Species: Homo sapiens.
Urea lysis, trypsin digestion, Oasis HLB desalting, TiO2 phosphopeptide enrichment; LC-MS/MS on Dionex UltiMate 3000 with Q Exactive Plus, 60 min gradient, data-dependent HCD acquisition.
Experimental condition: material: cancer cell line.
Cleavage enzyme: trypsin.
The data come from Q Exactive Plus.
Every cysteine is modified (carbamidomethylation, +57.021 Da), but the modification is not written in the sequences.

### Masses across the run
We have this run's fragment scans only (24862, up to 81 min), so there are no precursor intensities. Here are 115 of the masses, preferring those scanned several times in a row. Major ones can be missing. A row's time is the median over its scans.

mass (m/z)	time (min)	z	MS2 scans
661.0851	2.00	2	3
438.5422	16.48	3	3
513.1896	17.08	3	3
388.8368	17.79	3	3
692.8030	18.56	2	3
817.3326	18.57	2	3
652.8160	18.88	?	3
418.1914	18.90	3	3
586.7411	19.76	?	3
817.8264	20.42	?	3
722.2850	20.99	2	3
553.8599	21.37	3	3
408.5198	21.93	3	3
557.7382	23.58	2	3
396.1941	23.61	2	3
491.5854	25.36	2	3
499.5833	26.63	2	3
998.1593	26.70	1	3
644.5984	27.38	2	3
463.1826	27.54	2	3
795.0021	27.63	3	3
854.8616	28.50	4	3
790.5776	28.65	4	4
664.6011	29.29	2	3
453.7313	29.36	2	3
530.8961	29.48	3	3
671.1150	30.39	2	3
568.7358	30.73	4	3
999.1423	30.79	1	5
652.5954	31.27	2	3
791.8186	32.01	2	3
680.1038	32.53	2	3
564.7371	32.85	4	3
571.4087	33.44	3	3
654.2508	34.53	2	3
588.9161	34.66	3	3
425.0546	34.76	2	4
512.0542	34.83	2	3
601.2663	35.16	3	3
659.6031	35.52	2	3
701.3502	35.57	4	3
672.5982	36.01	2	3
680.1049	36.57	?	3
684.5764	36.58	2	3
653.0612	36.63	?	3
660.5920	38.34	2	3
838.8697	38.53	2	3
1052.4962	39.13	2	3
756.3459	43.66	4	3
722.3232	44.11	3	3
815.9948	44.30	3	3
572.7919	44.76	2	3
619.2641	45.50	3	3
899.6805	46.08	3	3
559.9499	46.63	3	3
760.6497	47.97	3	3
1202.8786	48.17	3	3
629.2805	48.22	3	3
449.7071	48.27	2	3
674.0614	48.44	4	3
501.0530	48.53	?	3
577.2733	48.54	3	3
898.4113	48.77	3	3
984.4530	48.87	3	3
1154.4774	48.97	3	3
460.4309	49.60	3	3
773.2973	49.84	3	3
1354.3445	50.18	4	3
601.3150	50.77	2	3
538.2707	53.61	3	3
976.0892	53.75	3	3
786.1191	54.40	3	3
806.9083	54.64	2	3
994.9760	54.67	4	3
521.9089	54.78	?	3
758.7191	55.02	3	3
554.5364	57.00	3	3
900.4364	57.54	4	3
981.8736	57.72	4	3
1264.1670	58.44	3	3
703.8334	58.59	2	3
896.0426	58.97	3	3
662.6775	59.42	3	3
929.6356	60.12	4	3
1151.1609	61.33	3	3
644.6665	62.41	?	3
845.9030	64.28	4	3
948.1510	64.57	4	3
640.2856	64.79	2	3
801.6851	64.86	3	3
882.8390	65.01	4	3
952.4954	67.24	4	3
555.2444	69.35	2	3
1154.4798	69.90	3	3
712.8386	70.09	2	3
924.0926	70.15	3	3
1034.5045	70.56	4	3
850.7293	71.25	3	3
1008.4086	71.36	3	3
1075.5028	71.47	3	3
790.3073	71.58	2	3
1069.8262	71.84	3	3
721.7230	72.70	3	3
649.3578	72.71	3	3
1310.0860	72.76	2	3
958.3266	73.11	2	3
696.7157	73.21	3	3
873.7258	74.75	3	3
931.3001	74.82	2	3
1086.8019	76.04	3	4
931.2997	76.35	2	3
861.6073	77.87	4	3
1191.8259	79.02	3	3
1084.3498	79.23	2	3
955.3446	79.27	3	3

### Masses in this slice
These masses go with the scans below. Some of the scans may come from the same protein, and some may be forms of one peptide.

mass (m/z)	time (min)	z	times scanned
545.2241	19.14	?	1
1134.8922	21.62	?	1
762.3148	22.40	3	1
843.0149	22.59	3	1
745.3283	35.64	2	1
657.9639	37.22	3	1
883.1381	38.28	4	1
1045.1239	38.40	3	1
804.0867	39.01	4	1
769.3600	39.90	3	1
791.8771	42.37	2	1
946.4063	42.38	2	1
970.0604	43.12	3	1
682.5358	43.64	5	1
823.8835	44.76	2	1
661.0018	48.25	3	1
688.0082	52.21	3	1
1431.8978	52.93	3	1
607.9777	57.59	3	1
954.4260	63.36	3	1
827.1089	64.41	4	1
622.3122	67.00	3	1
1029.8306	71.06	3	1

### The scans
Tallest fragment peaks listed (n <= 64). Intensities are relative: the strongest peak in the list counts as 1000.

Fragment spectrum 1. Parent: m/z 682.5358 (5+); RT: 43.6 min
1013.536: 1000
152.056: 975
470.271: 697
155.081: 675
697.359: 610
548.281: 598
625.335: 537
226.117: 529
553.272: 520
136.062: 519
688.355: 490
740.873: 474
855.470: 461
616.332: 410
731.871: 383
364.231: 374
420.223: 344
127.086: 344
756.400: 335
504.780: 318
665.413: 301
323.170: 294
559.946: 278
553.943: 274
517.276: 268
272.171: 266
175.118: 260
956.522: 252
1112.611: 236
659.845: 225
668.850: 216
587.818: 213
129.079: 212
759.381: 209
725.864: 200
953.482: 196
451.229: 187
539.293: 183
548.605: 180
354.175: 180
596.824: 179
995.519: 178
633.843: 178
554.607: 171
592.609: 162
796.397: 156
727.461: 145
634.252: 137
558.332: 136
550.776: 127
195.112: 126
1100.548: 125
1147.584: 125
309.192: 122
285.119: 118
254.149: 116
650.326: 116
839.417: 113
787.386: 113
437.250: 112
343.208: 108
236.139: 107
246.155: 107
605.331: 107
Candidate: APQQQPPPQQPPPPQPPPQQPPPPPSYS[+79.9663]PAR
Confidence: 0.70
Alternatives: APQQQPPPQQPPPPQPPPQQPPPPPS[+79.9663]YSPAR 0.15
Localization is not certain.
Source protein: Heterogeneous nuclear ribonucleoprotein U-like protein 1 (HNRNPUL1, Q9BUJ2)
Annotated peaks (best match):
175.118: y1
246.155: y2
343.208: y3
553.272: b5
650.326: b6
759.381: y7-H3PO4
953.482: y9-H3PO4
1100.548: b10
1147.584: y11-H3PO4

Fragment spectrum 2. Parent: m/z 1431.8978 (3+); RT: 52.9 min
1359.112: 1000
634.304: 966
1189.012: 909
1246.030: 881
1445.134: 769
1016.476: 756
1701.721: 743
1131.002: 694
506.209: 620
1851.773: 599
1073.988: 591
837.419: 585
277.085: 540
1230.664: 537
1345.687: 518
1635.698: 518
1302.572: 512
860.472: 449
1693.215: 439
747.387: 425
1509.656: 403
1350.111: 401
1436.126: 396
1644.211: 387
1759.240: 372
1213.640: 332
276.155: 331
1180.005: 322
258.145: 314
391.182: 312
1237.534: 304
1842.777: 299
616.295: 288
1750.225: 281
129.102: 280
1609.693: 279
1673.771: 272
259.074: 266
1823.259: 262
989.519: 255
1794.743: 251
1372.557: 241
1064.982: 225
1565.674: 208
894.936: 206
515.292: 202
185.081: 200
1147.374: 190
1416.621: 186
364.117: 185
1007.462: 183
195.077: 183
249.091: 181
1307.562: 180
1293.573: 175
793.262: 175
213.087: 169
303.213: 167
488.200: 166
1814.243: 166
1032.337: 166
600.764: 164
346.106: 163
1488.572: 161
Candidate: M[+15.9949]ESEGGADDS[+79.9663]AEEGDLLDDDDNEDRGDDQLELIKDDEK
Confidence: 0.85
Alternatives: none of these 0.15
Source protein: Heterogeneous nuclear ribonucleoproteins C1/C2 (HNRNPC, P07910)
Annotated peaks:
129.102: y1-H2O
213.087: b2-CH4SO
249.091: a2
258.145: y2-H2O
259.074: b2-H2O
276.155: y2
277.085: b2
346.106: b3-H2O
364.117: b3
391.182: y3
488.200: y4-H2O
506.209: y4
616.295: y5-H2O
634.304: y5
747.387: y6
793.262: b8
837.419: y14^2
860.472: y7
894.936: y15^2
989.519: y8
1007.462: y17-H2O^2
1016.476: y17^2
1064.982: y18-H2O^2
1073.988: y18^2
1180.005: y20-H2O^2
1189.012: y20^2
1213.640: y10-NH3
1230.664: y10
1237.534: y21-H2O^2
1345.687: y11
1565.674: y27-H2O^2

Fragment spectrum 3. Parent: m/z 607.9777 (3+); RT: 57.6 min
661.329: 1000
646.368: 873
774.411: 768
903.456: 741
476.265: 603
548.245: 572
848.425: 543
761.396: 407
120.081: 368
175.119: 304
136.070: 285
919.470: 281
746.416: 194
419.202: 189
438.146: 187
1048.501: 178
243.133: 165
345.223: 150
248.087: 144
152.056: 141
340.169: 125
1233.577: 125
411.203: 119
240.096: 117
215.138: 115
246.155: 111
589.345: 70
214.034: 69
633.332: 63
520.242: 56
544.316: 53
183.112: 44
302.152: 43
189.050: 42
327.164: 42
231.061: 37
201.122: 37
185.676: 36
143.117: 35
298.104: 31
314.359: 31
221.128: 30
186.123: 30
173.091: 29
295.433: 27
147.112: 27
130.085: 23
Candidate: RFDEILEASDGIMVAR
Confidence: 0.99
Source protein: Pyruvate kinase PKM (PKM, P14618)
Annotated peaks:
120.081: immonium F
175.119: y1
215.138: EI-CO internal
243.133: EI internal
246.155: y2
302.152: GIM internal
345.223: y3
419.202: b3
476.265: y4
548.245: b4
589.345: y5
633.332: a5
646.368: y6
661.329: b5
746.416: a6
761.396: y7
774.411: b6
848.425: y8
903.456: b7
919.470: y9
1048.501: y10
1233.577: b11

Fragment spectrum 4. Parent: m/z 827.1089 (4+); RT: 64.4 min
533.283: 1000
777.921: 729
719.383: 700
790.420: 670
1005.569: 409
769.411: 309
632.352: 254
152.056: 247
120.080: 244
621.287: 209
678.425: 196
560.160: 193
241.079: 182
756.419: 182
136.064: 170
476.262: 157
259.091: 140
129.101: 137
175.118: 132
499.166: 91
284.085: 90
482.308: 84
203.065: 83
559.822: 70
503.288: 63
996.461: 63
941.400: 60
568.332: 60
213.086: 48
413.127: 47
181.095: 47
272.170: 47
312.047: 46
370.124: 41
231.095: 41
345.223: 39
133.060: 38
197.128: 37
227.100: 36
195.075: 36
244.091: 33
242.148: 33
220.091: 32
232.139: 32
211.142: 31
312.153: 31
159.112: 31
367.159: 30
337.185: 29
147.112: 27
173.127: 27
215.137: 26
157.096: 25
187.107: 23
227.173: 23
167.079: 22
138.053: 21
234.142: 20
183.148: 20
Candidate: EEEEISELQEDDRDQFS[+79.9663]DQLASVGMLGR
Confidence: 0.80
Alternatives: EEEEIS[+79.9663]ELQEDDRDQFSDQLASVGMLGR 0.10
Localization is not certain.
Source protein: Exportin-4 (XPO4, Q9C0E2)
Annotated peaks (best match):
120.080: immonium F
129.101: VG-CO internal
157.096: VG internal
159.112: SV-CO internal
175.118: y1
187.107: SV internal
231.095: a2
232.139: y2
241.079: b2-H2O
242.148: LQ internal
244.091: DQ internal
259.091: b2
345.223: y3
370.124: b3-H2O
476.262: y4
499.166: b4-H2O
533.283: y5
632.352: y6
719.383: y7
790.420: y8
941.400: b8-H2O
996.461: y18-H3PO4^2

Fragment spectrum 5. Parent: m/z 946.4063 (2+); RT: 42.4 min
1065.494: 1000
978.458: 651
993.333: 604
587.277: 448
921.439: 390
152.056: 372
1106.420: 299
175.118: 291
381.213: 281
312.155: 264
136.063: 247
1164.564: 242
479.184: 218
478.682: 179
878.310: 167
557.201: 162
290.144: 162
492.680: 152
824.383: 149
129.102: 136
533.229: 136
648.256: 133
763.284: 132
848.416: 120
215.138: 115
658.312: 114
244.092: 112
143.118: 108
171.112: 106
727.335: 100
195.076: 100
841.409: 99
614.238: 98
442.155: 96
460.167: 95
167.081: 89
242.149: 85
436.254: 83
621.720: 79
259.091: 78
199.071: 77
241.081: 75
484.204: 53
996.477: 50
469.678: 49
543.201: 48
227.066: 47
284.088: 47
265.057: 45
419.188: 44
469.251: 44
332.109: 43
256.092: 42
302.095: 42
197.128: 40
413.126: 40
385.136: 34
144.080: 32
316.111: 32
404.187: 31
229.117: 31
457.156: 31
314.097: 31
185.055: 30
Candidate: GLTDDQVSGPPS[+79.9663]APAEDR
Confidence: 0.99
Source protein: Protein TFG (TFG, Q92734)
Annotated peaks:
143.118: a2
171.112: b2
175.118: y1
197.128: LT-H2O internal
215.138: LT internal
244.092: DQ internal
265.057: PS[+79.9663] internal
290.144: y2
314.097: TDD-H2O internal
316.111: AED internal
332.109: TDD internal
419.188: y3
460.167: TDDQ internal
484.204: b5-H2O
587.277: y5
658.312: y6
727.335: y7-H3PO4
824.383: y8-H3PO4
921.439: y9-H3PO4
978.458: y10-H3PO4
1065.494: y11-H3PO4
1164.564: y12-H3PO4

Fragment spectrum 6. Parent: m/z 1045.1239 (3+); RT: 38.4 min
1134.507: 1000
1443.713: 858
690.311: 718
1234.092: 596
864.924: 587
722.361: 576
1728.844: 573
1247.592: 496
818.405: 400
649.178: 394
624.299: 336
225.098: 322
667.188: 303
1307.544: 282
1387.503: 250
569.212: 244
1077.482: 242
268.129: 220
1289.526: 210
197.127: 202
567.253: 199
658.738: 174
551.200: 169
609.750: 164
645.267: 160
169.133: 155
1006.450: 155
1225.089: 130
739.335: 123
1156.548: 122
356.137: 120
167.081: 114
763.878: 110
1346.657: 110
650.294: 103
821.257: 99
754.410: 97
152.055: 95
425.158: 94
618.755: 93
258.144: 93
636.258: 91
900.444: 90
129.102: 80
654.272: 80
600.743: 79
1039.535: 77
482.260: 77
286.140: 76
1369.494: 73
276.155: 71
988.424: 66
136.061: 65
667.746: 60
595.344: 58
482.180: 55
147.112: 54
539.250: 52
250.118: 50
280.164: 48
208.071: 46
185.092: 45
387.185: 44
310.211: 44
Candidate: SHMS[+79.9663]GSPGPGGSNTAPSTPVIGGSDKPGMEEK
Confidence: 0.75
Alternatives: SHMSGS[+79.9663]PGPGGSNTAPSTPVIGGSDKPGMEEK 0.20
Localization is not certain.
Source protein: Extended synaptotagmin-2 (ESYT2, A0FGR8)
Annotated peaks (best match):
129.102: y1-H2O
147.112: y1
167.081: SP-H2O internal
169.133: PV-CO internal
185.092: SP internal
197.127: PV internal
225.098: b2
258.144: y2-H2O
268.129: PST-H2O internal
276.155: y2
286.140: PST internal
310.211: PVI internal
356.137: b3
387.185: y3-H2O
425.158: b4-H3PO4
482.180: b5-H3PO4
482.260: PSTPV internal
539.250: y10^2
569.212: b6-H3PO4
595.344: PSTPVI internal
618.755: b14-H3PO4^2
624.299: y12^2
649.178: b6-H2O
654.272: b15-H3PO4^2
658.738: b14-H2O^2
667.188: b6
667.746: b14^2
690.311: y6
722.361: y14^2
763.878: y15-H2O^2
818.405: y7
821.257: b8
864.924: y17^2
900.444: y18^2
1077.482: y10
1134.507: y11
1225.089: y26-H2O^2
1234.092: y26^2
1247.592: y12
1307.544: b15-H3PO4
1346.657: y13
1387.503: b15-H2O
1443.713: y14
1728.844: y17

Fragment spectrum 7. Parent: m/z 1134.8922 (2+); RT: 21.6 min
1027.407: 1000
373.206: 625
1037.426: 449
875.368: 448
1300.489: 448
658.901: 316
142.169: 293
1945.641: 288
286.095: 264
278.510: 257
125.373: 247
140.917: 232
Candidate: ENQS[+79.9663]EGKGS[+79.9663]DSDSEGDNPEK
Confidence: 0.25
Alternatives: ENQSEGKGS[+79.9663]DS[+79.9663]DSEGDNPEK 0.15; ENQS[+79.9663]EGKGSDS[+79.9663]DSEGDNPEK 0.15; none of these 0.45
Localization is not certain.
Source protein: Vacuolar protein sorting-associated protein 4A (VPS4A, Q9UN37), if the peptide is right
Annotated peaks (best match):
373.206: y3
875.368: y8

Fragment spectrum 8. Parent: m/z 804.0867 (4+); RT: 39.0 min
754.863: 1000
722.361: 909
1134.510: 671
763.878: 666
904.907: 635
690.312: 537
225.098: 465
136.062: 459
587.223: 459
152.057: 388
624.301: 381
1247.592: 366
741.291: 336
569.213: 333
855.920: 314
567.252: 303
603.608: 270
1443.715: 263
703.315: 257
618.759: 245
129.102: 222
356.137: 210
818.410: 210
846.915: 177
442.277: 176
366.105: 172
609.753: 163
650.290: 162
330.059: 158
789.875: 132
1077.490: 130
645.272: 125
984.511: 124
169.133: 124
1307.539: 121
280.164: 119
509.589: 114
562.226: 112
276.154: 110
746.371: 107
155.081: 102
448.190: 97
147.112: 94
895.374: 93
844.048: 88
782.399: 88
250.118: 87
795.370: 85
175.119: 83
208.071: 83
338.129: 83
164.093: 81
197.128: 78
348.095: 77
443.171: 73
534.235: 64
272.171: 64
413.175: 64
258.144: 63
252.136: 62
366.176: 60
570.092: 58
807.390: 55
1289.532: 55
Candidate: SHMSGSPGPGGS[+79.9663]NTAPST[+79.9663]PVIGGSDKPGMEEK
Confidence: 0.70
Alternatives: SHMSGSPGPGGSNT[+79.9663]APST[+79.9663]PVIGGSDKPGMEEK 0.25
Localization is not certain.
Source protein: Extended synaptotagmin-2 (ESYT2, A0FGR8)
Annotated peaks (best match):
129.102: y1-H2O
147.112: y1
155.081: PG internal
169.133: PV-CO internal
197.128: PV internal
225.098: b2
252.136: PGP internal
258.144: y2-H2O
276.154: y2
338.129: b3-H2O
348.095: PST[+79.9663]-H2O internal
356.137: b3
366.105: PST[+79.9663] internal
366.176: PGPGG internal
443.171: b4
448.190: b10^2
562.226: PST[+79.9663]PV internal
569.213: b6-H2O
587.223: b6
603.608: y17^3
618.759: b14-H3PO4^2
624.301: y12^2
690.312: y6
722.361: y14^2
741.291: b8
763.878: y15-H3PO4^2
807.390: y16-H3PO4^2
818.410: y7
855.920: y17-H3PO4^2
895.374: b10
904.907: y17^2
1077.490: y10
1134.510: y11
1247.592: y12
1307.539: b15-H3PO4
1443.715: y14

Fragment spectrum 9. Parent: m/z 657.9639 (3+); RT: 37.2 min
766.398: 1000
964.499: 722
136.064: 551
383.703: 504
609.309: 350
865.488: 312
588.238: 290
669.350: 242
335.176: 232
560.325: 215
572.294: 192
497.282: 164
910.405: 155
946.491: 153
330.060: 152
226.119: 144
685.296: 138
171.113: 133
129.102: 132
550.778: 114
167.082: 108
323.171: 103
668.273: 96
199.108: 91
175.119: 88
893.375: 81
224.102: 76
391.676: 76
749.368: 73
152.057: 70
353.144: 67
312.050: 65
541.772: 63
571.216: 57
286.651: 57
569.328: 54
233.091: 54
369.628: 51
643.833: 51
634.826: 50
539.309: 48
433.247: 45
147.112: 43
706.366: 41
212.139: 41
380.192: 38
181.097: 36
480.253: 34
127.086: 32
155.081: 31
Candidate: YS[+79.9663]PSNGPPQPTPPPHYR
Confidence: 0.90
Alternatives: YSPS[+79.9663]NGPPQPTPPPHYR 0.10
Localization is not certain.
Source protein: Protein CBFA2T3 (CBFA2T3, O75081)
Annotated peaks (best match):
127.086: GP-CO internal
155.081: GP internal
171.113: PT-CO internal
175.119: y1
181.097: PT-H2O internal
199.108: PT internal
226.119: PQ internal
233.091: b2-H3PO4
286.651: y4^2
323.171: PPQ internal
335.176: y5^2
380.192: GPPQ internal
383.703: y6^2
572.294: y4
588.238: b6-H3PO4
634.826: y11-H2O^2
643.833: y11^2
669.350: y5
685.296: b7-H3PO4
749.368: y6-NH3
766.398: y6
910.405: b9-H3PO4
946.491: y8-H2O
964.499: y8

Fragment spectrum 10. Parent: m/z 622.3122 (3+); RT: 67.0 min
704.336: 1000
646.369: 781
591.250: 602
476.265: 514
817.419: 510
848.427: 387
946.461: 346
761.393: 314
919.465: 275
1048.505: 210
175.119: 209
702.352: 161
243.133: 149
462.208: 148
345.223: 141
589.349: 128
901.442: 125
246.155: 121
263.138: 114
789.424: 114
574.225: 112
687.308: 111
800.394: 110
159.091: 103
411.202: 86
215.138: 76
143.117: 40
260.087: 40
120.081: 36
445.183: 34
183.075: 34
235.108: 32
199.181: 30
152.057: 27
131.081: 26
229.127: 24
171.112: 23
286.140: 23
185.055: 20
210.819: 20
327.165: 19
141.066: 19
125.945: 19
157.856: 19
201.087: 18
Compared with scan 3, the neutral mass is about 43.00 Da heavier. The peaks in common include scan 3's y3, y4, y5, y6, y7, y8, y9 and y10. Shifted by that mass: scan 3's b3 to 462.208, b4 to 591.250, b5 to 704.336, b6 to 817.419, b7 to 946.461.
Candidate: [+43.0058]-RFDEILEASDGIMVAR
Confidence: 0.90
Source protein: Pyruvate kinase PKM (PKM, P14618)
Annotated peaks:
120.081: immonium F
143.117: GI-CO internal
171.112: GI internal
175.119: y1
183.075: EA-H2O internal
201.087: EA internal
215.138: EI-CO internal
229.127: y2-NH3
243.133: EI internal
246.155: y2
260.087: SDG internal
286.140: DGI internal
345.223: y3
445.183: b3-NH3
462.208: b3
476.265: y4
574.225: b4-NH3
589.349: y5
591.250: b4
646.369: y6
687.308: b5-NH3
704.336: b5
761.393: y7
789.424: a6
800.394: b6-NH3
817.419: b6
848.427: y8
919.465: y9
946.461: b7
1048.505: y10

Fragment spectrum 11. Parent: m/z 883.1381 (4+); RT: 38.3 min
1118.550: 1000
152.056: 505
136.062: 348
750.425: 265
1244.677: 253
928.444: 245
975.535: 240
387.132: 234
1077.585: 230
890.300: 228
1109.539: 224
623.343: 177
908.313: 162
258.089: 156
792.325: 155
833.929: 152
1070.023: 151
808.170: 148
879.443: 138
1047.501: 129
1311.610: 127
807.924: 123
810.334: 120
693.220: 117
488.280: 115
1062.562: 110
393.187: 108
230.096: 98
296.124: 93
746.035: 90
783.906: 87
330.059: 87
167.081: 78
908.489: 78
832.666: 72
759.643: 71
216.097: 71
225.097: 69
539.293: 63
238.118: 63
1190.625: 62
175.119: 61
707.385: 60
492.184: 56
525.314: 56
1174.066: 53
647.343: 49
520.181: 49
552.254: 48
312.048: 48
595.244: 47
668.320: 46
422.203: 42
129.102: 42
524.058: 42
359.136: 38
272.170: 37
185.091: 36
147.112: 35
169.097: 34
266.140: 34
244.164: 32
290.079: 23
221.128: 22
Candidate: HSS[+79.9663]VSDSQPCEPPSVGTEYSQGASPQPQHQLK
Confidence: 0.55
Alternatives: HSSVS[+79.9663]DSQPCEPPSVGTEYSQGASPQPQHQLK 0.25; none of these 0.20
Localization is not certain.
Source protein: Homeobox protein cut-like 1 (CUX1, P39880)
Annotated peaks (best match):
129.102: y1-H2O
147.112: y1
167.081: PS-H2O internal
185.091: PS internal
216.097: SQ internal
225.097: b2
230.096: PC-CO internal
258.089: PC internal
290.079: CE internal
387.132: PCE internal
393.187: b4-H3PO4
525.314: y4
595.244: b6-H3PO4
693.220: b6
746.035: y21^3
750.425: y6
810.334: b8-H3PO4
890.300: b8-H2O
908.313: b8
928.444: y17^2
975.535: y8
1062.562: y9
1070.023: y20^2
1109.539: y21-H2O^2
1118.550: y21^2
1174.066: y22-H2O^2
1190.625: y11
1311.610: y24^2

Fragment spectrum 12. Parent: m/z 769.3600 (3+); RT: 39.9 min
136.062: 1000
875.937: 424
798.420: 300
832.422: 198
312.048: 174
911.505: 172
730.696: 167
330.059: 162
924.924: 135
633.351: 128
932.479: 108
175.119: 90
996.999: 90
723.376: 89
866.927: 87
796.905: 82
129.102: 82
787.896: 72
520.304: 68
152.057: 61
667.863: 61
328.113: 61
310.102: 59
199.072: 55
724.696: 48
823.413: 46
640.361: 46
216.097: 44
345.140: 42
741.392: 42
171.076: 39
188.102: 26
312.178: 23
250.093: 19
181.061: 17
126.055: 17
Candidate: QSELSAEES[+79.9663]PEKLGTSQLHR
Confidence: 0.99
Source protein: Coiled-coil domain-containing protein 93 (CCDC93, Q567U6)
Annotated peaks:
175.119: y1
188.102: a2
199.072: b2-NH3
216.097: b2
312.178: y2
328.113: b3-NH3
345.140: b3
520.304: y9^2
633.351: y11^2
667.863: y12-H3PO4^2
741.392: y6
796.905: y14-H3PO4^2
798.420: y7
832.422: y15-H3PO4^2
875.937: y16-H3PO4^2
911.505: y8
924.924: y16^2
932.479: y17-H3PO4^2
996.999: y18-H3PO4^2

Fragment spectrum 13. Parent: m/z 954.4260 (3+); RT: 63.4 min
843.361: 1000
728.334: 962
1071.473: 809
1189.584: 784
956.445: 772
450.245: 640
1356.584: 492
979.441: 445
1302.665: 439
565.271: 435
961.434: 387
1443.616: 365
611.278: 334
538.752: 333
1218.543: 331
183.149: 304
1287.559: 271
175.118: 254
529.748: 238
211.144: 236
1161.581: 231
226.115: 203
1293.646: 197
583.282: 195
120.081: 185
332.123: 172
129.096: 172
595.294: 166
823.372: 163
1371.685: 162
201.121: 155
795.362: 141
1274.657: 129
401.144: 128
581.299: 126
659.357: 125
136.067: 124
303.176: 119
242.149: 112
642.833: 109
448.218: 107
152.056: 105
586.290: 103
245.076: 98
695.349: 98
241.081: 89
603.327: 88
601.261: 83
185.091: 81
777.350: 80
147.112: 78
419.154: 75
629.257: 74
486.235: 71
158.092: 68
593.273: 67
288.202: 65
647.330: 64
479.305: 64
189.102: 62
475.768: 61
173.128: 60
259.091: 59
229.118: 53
Candidate: GSVTEHPSPSPLLSSS[+79.9663]FDLDYDFQR
Confidence: 0.85
Alternatives: GSVTEHPSPSPLLSS[+79.9663]SFDLDYDFQR 0.15
Localization is not certain.
Source protein: Heterogeneous nuclear ribonucleoproteins C1/C2 (HNRNPC, P07910)
Annotated peaks (best match):
120.081: immonium F
158.092: y1-NH3
173.128: VT-CO internal
175.118: y1
183.149: PL-CO internal
185.091: PS internal
201.121: VT internal
211.144: PL internal
229.118: DL internal
303.176: y2
450.245: y3
529.748: b11-H2O^2
538.752: b11^2
565.271: y4
583.282: a6
586.290: b12-H2O^2
595.294: b12^2
601.261: y9-NH3^2
611.278: b6
642.833: b13-H2O^2
695.349: b14^2
728.334: y5
777.350: b8-H2O
795.362: b8
843.361: y6
956.445: y7
961.434: b10-H2O
979.441: b10
1071.473: y8
1161.581: a12
1189.584: b12
1218.543: y9
1287.559: y10-H3PO4
1302.665: b13
1371.685: b14-H2O

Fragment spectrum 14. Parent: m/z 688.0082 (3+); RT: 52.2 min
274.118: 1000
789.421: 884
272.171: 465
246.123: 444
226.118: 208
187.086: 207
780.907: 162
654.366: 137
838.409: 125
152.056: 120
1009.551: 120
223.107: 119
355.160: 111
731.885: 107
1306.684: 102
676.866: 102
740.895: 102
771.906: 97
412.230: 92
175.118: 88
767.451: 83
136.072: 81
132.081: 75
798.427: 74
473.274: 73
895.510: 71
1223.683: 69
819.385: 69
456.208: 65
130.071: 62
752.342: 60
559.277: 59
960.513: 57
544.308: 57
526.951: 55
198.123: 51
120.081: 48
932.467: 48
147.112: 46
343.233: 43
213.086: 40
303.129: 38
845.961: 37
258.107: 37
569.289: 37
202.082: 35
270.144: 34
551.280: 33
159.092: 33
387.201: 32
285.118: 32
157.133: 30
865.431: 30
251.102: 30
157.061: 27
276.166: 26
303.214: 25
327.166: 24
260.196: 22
Candidate: SWIPQETLNQINKAS[+79.9663]PR
Confidence: 0.99
Source protein: Translocon-associated protein subunit alpha (SSR1, P43307)
Annotated peaks:
159.092: immonium W
175.118: y1
198.123: PQ-CO internal
226.118: PQ internal
246.123: a2
258.107: QE internal
272.171: y2
274.118: b2
355.160: PQE internal
387.201: b3
412.230: y4-H3PO4
456.208: PQET internal
559.277: y14^3
569.289: PQETL internal
654.366: y6-H3PO4
676.866: y12-H3PO4^2
740.895: y13-H3PO4^2
752.342: y6
767.451: y7-H3PO4
789.421: y14-H3PO4^2
838.409: y14^2
845.961: y15-H3PO4^2
865.431: y7
895.510: y8-H3PO4
1009.551: y9-H3PO4
1223.683: y11-H3PO4

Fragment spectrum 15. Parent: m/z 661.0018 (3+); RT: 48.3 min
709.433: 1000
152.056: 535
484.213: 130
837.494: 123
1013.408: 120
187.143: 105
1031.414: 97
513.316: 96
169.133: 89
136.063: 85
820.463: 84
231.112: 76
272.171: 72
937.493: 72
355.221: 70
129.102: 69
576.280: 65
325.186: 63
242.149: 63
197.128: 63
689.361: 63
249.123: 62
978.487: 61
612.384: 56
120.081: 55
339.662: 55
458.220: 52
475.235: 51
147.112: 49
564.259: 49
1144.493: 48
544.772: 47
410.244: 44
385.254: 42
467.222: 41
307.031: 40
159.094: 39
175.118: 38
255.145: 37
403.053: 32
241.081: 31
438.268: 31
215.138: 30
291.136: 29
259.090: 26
Candidate: ERES[+79.9663]PPPSALQPVQLPR
Confidence: 0.98
Source protein: Myb-related transcription factor, partner of profilin (MYPOP, Q86VE0)
Annotated peaks:
169.133: PV-CO internal
175.118: y1
197.128: PV internal
242.149: LQ internal
255.145: y2-NH3
272.171: y2
291.136: b5-H3PO4^2
325.186: QPV internal
339.662: b6-H3PO4^2
355.221: y6^2
385.254: y3
438.268: LQPV internal
467.222: b9-H3PO4^2
484.213: b4-H3PO4
513.316: y4
612.384: y5
709.433: y6
820.463: y7-NH3
837.494: y7
1013.408: b9-H2O
1031.414: b9
1144.493: b10

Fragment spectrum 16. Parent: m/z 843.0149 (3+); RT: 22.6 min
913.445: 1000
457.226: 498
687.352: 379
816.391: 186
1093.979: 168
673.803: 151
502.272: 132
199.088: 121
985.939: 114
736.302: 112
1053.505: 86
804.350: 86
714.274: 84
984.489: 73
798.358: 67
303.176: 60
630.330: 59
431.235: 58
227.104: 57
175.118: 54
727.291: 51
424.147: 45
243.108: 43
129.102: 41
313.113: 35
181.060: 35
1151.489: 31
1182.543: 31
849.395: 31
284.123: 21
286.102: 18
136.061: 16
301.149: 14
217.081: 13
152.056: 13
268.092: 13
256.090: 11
Candidate: QNSESGEKNEGSES[+79.9663]APEGQAQQR
Confidence: 0.90
Alternatives: QNSESGEKNEGS[+79.9663]ESAPEGQAQQR 0.05
Localization is not certain.
Source protein: Y-box-binding protein 1 (YBX1, P67809)
Annotated peaks (best match):
175.118: y1
217.081: SE internal
227.104: PE internal
243.108: b2
284.123: PEG internal
303.176: y2
313.113: b3-NH3
431.235: y3
457.226: y8^2
502.272: y4
630.330: y5
687.352: y6
714.274: b7-H2O
816.391: y7
849.395: y16-H3PO4^2
913.445: y8
984.489: y9
985.939: y19-H3PO4^2
1053.505: y10-H3PO4
1093.979: y21-H3PO4^2
1151.489: y10
1182.543: y11-H3PO4

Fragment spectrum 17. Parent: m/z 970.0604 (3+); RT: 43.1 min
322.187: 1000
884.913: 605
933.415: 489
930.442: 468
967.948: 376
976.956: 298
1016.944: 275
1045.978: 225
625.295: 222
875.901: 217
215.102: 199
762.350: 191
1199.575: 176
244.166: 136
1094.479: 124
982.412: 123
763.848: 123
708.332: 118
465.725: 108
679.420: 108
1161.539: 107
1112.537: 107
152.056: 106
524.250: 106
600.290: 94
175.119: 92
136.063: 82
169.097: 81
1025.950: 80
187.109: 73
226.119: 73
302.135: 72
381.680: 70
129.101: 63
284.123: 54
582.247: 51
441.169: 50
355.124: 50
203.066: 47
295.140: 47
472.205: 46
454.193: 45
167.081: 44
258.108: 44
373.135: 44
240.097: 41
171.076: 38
Candidate: VDSSTNSS[+79.9663]PSPQQSESLS[+79.9663]PAHTSDFR
Confidence: 0.55
Alternatives: VDSSTNS[+79.9663]SPSPQQSESLS[+79.9663]PAHTSDFR 0.15; VDSSTNSSPS[+79.9663]PQQSESLS[+79.9663]PAHTSDFR 0.10; VDSSTNSS[+79.9663]PSPQQSES[+79.9663]LSPAHTSDFR 0.05; none of these 0.15
Localization is not certain.
Source protein: B-cell CLL/lymphoma 7 protein family member B (BCL7B, Q9BQE9)
Annotated peaks (best match):
169.097: PA internal
175.119: y1
187.109: a2
203.066: DS internal
215.102: b2
226.119: PQ internal
284.123: b3-H2O
302.135: b3
322.187: y2
381.680: y6^2
441.169: HTSD internal
465.725: y8^2
472.205: b5-H2O
524.250: y4
600.290: y11-H3PO4^2
625.295: y5
708.332: y13-H3PO4^2
762.350: y6
884.913: y16-H3PO4^2
930.442: y8
976.956: y18-H3PO4^2
1016.944: y18-H2O^2
1025.950: y18^2
1112.537: y10-H3PO4
1199.575: y11-H3PO4

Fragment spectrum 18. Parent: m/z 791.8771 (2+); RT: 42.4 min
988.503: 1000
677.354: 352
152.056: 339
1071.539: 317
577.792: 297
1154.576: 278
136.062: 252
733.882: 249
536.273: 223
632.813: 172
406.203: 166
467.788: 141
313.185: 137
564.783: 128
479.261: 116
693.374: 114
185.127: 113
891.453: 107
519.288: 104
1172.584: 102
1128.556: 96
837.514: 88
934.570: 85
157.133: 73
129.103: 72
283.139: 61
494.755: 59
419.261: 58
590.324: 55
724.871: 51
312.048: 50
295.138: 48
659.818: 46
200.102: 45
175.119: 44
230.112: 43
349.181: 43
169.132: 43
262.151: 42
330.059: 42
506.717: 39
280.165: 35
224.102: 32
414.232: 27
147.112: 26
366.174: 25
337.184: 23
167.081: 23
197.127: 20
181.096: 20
Candidate: LAQTT[+79.9663]PVDSALGSSR
Confidence: 0.99
Source protein: DNA-binding protein RFX7 (RFX7, Q2KHR2)
Annotated peaks:
157.133: a2
169.132: PV-CO internal
175.119: y1
185.127: b2
197.127: PV internal
200.102: AQ internal
230.112: QT internal
262.151: y2
313.185: b3
349.181: y3
406.203: y4
414.232: b4
494.755: y10^2
519.288: y5
536.273: y11-H3PO4^2
590.324: y6
677.354: y7
891.453: y9
988.503: y10
1071.539: y11-H3PO4
1172.584: y12-H3PO4

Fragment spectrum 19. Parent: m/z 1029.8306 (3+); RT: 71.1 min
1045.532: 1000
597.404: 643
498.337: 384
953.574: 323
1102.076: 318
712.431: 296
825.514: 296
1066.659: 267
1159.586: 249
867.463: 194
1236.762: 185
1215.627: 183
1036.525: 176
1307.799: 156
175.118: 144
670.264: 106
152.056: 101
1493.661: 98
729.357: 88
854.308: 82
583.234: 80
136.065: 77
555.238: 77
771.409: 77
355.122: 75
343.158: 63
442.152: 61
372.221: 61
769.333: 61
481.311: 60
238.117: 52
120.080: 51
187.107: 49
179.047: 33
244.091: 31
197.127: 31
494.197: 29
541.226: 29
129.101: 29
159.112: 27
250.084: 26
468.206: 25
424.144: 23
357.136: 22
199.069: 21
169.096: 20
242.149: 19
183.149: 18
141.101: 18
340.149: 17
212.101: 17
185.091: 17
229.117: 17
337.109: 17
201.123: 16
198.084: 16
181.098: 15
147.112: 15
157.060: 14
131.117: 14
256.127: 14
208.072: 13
Candidate: VSS[+79.9663]SSELDLPSGDHCEAGLLQLDVPLLR
Confidence: 0.35
Alternatives: VSSS[+79.9663]SELDLPSGDHCEAGLLQLDVPLLR 0.30; VSSSS[+79.9663]ELDLPSGDHCEAGLLQLDVPLLR 0.30
Localization is not certain.
Source protein: Unconventional myosin-XVIIIa (MYO18A, Q92614)
Annotated peaks (best match):
159.112: a2
169.096: b2-H2O
175.118: y1
185.091: PS internal
187.107: b2
197.127: VP internal
201.123: LD-CO internal
229.117: LD internal
242.149: LQ internal
256.127: b3-H3PO4
343.158: b4-H3PO4
357.136: PSGD internal
481.311: y4-NH3
494.197: PSGDH internal
498.337: y4
597.404: y5
712.431: y6
825.514: y7
867.463: y15^2
953.574: y8
1036.525: y19-H2O^2
1045.532: y19^2
1066.659: y9
1102.076: y20^2
1159.586: y21^2
1236.762: y11
1307.799: y12

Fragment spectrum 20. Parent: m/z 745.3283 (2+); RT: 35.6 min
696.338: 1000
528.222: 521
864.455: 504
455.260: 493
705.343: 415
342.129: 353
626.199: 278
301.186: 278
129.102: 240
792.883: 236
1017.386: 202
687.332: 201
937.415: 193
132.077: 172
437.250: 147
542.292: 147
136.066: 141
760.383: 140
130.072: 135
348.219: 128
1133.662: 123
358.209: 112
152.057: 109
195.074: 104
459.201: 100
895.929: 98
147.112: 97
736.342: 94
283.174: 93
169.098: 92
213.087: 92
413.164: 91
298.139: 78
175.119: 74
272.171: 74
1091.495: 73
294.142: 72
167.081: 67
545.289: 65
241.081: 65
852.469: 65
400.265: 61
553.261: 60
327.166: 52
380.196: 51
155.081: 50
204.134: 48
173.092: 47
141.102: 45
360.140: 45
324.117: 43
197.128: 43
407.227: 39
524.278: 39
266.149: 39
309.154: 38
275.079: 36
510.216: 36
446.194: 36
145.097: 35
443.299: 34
Candidate: [+42.0106]-MERS[+79.9663]PPQSPGPGK
Confidence: 0.99
Source protein: Thioredoxin reductase 3 (TXNRD3, Q86VQ6)
Annotated peaks:
129.102: y1-H2O
147.112: y1
155.081: PG internal
204.134: y2
283.174: y3-H2O
301.186: y3
309.154: PGPG internal
327.166: y7-NH3^2
358.209: y4
455.260: y5
459.201: b3
524.278: y6-H2O
528.222: b4-H3PO4
542.292: y6
545.289: y11-H3PO4^2
626.199: b4
696.338: precursor-H3PO4^2
864.455: y9
937.415: b8-H3PO4
1017.386: b8-H2O
1091.495: b10-H3PO4

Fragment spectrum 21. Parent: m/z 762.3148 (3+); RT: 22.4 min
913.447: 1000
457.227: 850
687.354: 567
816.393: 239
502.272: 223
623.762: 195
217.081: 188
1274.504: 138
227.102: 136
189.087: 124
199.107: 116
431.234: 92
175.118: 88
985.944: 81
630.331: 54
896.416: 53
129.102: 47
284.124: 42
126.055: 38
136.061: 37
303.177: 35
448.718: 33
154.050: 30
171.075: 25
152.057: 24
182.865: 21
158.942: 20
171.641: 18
Candidate: SESGEKNEGS[+79.9663]ESAPEGQAQQR
Confidence: 0.45
Alternatives: SES[+79.9663]GEKNEGSESAPEGQAQQR 0.30; SESGEKNEGSES[+79.9663]APEGQAQQR 0.20
Localization is not certain.
Source protein: Y-box-binding protein 1 (YBX1, P67809)
Annotated peaks (best match):
175.118: y1
189.087: a2
199.107: PE-CO internal
217.081: b2
227.102: PE internal
284.124: PEG internal
303.177: y2
431.234: y3
448.718: y8-NH3^2
457.227: y8^2
502.272: y4
630.331: y5
687.354: y6
816.393: y7
896.416: y8-NH3
913.447: y8
985.944: y19-H3PO4^2
1274.504: b13-H3PO4

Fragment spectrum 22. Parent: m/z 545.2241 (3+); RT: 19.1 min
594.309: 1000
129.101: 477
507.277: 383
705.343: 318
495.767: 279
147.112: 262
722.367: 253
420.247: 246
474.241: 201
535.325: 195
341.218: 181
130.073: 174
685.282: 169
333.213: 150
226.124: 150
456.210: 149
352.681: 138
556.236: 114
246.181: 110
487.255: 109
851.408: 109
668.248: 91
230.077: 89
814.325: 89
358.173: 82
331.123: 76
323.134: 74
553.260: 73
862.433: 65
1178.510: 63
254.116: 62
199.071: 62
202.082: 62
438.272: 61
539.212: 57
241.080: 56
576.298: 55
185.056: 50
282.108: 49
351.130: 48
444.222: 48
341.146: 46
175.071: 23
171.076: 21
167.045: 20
Candidate: NDKS[+79.9663]EEEQSSSSVK
Confidence: 0.99
Source protein: Heterogeneous nuclear ribonucleoproteins C1/C2 (HNRNPC, P07910)
Annotated peaks:
129.101: y1-H2O
147.112: y1
171.076: b3-NH3^2
175.071: SS internal
202.082: a2
230.077: b2
246.181: y2
333.213: y3
341.146: b3-NH3
352.681: y7-H2O^2
358.173: b3
420.247: y4
507.277: y5
556.236: b5-H3PO4
576.298: y6-H2O
594.309: y6
685.282: b6-H3PO4
705.343: y7-NH3
722.367: y7
814.325: b7-H3PO4
851.408: y8
1178.510: y11-H3PO4

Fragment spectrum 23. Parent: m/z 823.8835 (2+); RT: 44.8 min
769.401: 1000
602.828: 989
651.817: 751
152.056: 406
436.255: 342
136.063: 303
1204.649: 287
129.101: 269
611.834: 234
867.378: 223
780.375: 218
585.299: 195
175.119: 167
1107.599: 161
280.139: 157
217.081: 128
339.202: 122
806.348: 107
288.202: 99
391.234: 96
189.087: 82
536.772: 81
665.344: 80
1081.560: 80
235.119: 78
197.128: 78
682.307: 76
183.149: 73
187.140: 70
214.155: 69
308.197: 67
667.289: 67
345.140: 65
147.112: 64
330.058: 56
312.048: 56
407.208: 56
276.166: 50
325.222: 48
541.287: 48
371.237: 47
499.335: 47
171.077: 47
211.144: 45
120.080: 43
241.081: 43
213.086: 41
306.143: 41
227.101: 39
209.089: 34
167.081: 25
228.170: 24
Candidate: SEQPPLQPS[+79.9663]PVMTR
Confidence: 0.99
Source protein: Torsin-1A-interacting protein 1 (TOR1AIP1, Q5JTV8)
Annotated peaks:
175.119: y1
183.149: PL-CO internal
189.087: a2
197.128: PV internal
211.144: PL internal
217.081: b2
276.166: y2
308.197: PPL internal
339.202: PLQ internal
345.140: b3
407.208: y3
436.255: QPPL internal
602.828: y11-H3PO4^2
651.817: y11^2
769.401: y7-H3PO4
867.378: y7
1107.599: y10-H3PO4
1204.649: y11-H3PO4

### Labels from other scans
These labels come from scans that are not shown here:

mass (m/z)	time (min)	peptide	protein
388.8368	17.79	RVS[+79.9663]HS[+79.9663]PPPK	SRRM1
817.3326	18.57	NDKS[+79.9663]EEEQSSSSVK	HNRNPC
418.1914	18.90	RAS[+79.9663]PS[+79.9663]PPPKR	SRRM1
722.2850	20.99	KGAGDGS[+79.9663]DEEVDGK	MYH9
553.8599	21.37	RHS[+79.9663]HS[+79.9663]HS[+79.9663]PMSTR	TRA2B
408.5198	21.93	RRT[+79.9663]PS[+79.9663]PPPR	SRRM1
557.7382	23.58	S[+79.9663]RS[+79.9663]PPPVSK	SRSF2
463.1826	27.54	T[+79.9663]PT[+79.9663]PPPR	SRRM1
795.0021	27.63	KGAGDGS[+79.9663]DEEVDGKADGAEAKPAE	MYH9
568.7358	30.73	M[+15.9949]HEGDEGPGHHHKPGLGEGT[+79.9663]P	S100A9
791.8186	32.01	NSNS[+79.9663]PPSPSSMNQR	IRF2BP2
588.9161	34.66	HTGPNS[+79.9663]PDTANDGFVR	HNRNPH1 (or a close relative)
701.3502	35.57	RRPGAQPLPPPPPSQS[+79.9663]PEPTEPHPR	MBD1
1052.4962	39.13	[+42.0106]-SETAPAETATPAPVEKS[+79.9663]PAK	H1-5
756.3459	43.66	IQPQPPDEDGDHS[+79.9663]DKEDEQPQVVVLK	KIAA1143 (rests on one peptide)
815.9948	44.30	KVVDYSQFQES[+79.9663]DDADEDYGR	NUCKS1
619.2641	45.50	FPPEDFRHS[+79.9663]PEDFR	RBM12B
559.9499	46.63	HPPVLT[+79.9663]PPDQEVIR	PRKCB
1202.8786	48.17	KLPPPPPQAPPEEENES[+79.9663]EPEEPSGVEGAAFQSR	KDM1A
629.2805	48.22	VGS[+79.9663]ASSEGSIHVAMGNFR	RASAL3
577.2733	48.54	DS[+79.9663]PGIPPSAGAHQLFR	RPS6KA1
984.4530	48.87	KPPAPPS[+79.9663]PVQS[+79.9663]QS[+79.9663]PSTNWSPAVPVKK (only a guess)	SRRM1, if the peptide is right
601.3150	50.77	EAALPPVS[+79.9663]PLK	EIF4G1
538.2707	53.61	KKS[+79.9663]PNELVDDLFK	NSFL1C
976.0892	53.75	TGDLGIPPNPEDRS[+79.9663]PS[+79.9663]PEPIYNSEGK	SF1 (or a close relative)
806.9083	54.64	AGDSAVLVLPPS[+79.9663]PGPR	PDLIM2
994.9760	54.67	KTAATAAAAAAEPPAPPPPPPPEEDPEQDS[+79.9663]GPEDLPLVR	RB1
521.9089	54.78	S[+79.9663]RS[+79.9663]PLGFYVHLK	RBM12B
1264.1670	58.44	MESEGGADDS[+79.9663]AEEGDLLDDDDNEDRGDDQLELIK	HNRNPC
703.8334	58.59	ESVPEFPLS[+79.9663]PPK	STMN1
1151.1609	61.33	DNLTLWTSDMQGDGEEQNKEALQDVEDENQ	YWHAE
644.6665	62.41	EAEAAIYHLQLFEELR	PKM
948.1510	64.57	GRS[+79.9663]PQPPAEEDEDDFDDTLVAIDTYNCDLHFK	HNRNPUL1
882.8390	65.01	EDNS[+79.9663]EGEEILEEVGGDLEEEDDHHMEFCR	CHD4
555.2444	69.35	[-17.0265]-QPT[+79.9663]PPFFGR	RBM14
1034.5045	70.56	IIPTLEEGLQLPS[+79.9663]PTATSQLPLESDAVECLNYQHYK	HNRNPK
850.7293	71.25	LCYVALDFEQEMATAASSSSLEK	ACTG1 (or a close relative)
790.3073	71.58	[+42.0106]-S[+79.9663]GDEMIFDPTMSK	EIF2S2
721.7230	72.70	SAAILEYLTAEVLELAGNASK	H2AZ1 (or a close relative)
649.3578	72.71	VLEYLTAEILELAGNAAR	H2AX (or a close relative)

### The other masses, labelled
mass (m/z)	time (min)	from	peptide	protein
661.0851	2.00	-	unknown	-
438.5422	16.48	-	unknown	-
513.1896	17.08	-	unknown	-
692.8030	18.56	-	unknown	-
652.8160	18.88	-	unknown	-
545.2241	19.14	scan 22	NDKS[+79.9663]EEEQSSSSVK	HNRNPC
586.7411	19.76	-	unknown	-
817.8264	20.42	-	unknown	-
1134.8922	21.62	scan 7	ENQS[+79.9663]EGKGS[+79.9663]DSDSEGDNPEK (only a guess)	VPS4A, if the peptide is right
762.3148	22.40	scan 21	SESGEKNEGS[+79.9663]ESAPEGQAQQR (site uncertain)	YBX1
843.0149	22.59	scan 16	QNSESGEKNEGSES[+79.9663]APEGQAQQR (site uncertain)	YBX1
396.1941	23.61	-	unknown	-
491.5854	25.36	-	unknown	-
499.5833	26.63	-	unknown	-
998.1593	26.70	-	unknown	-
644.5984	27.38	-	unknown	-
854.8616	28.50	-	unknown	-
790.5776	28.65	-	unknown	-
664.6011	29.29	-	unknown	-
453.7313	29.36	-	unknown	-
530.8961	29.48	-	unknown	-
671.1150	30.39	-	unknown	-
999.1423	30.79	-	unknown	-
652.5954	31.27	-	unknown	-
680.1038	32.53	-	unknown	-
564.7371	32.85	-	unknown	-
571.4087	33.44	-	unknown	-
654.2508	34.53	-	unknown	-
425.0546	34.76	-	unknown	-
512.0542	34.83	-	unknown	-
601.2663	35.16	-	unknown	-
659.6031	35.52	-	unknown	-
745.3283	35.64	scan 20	[+42.0106]-MERS[+79.9663]PPQSPGPGK	TXNRD3
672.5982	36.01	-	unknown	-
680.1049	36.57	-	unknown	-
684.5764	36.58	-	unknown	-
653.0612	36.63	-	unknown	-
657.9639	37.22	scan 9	YS[+79.9663]PSNGPPQPTPPPHYR (site uncertain)	CBFA2T3
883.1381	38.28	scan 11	HSS[+79.9663]VSDSQPCEPPSVGTEYSQGASPQPQHQLK (site uncertain)	CUX1
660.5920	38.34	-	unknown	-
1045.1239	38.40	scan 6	SHMS[+79.9663]GSPGPGGSNTAPSTPVIGGSDKPGMEEK (site uncertain)	ESYT2
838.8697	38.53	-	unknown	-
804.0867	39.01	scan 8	SHMSGSPGPGGS[+79.9663]NTAPST[+79.9663]PVIGGSDKPGMEEK (site uncertain)	ESYT2
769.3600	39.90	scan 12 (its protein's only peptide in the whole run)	QSELSAEES[+79.9663]PEKLGTSQLHR	CCDC93 (rests on one peptide)
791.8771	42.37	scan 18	LAQTT[+79.9663]PVDSALGSSR	RFX7
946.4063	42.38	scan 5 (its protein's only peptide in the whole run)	GLTDDQVSGPPS[+79.9663]APAEDR	TFG (rests on one peptide)
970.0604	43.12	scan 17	VDSSTNSS[+79.9663]PSPQQSESLS[+79.9663]PAHTSDFR (site uncertain)	BCL7B
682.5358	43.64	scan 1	APQQQPPPQQPPPPQPPPQQPPPPPSYS[+79.9663]PAR (site uncertain)	HNRNPUL1
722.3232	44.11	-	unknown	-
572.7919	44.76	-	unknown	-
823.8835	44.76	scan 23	SEQPPLQPS[+79.9663]PVMTR	TOR1AIP1
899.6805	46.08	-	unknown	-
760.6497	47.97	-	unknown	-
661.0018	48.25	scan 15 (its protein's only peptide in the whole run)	ERES[+79.9663]PPPSALQPVQLPR	MYPOP (rests on one peptide)
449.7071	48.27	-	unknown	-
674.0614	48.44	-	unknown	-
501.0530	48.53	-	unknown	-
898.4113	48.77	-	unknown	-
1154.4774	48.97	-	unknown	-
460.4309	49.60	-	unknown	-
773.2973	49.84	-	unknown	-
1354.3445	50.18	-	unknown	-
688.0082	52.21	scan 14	SWIPQETLNQINKAS[+79.9663]PR	SSR1
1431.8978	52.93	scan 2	M[+15.9949]ESEGGADDS[+79.9663]AEEGDLLDDDDNEDRGDDQLELIKDDEK	HNRNPC
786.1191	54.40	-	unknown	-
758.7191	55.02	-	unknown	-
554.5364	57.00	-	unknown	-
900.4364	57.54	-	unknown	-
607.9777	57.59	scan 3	RFDEILEASDGIMVAR	PKM
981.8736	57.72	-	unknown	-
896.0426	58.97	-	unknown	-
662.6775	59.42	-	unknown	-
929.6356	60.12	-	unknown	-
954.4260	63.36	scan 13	GSVTEHPSPSPLLSSS[+79.9663]FDLDYDFQR (site uncertain)	HNRNPC
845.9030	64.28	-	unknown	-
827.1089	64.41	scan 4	EEEEISELQEDDRDQFS[+79.9663]DQLASVGMLGR (site uncertain)	XPO4
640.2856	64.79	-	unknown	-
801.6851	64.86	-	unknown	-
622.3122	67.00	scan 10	[+43.0058]-RFDEILEASDGIMVAR	PKM
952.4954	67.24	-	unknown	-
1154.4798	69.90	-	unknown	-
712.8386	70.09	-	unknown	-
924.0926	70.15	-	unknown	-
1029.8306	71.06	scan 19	VSS[+79.9663]SSELDLPSGDHCEAGLLQLDVPLLR (site uncertain)	MYO18A
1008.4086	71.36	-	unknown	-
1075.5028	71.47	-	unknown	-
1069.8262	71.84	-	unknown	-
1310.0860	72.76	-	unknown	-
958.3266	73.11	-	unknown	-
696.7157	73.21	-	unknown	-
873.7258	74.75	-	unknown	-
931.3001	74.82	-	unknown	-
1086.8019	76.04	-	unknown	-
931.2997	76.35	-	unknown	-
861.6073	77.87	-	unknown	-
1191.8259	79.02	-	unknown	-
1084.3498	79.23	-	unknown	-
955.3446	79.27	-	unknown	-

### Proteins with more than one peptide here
- Scans 2, 13 and 22: 3 peptides of Heterogeneous nuclear ribonucleoproteins C1/C2 (HNRNPC, P07910). These scans cover residues 106-130, 230-243 and 251-288 of its 306 residues.
- Scans 16 and 21: 2 peptides of Y-box-binding protein 1 (YBX1, P67809). These scans cover residues 163-185 of its 324 residues.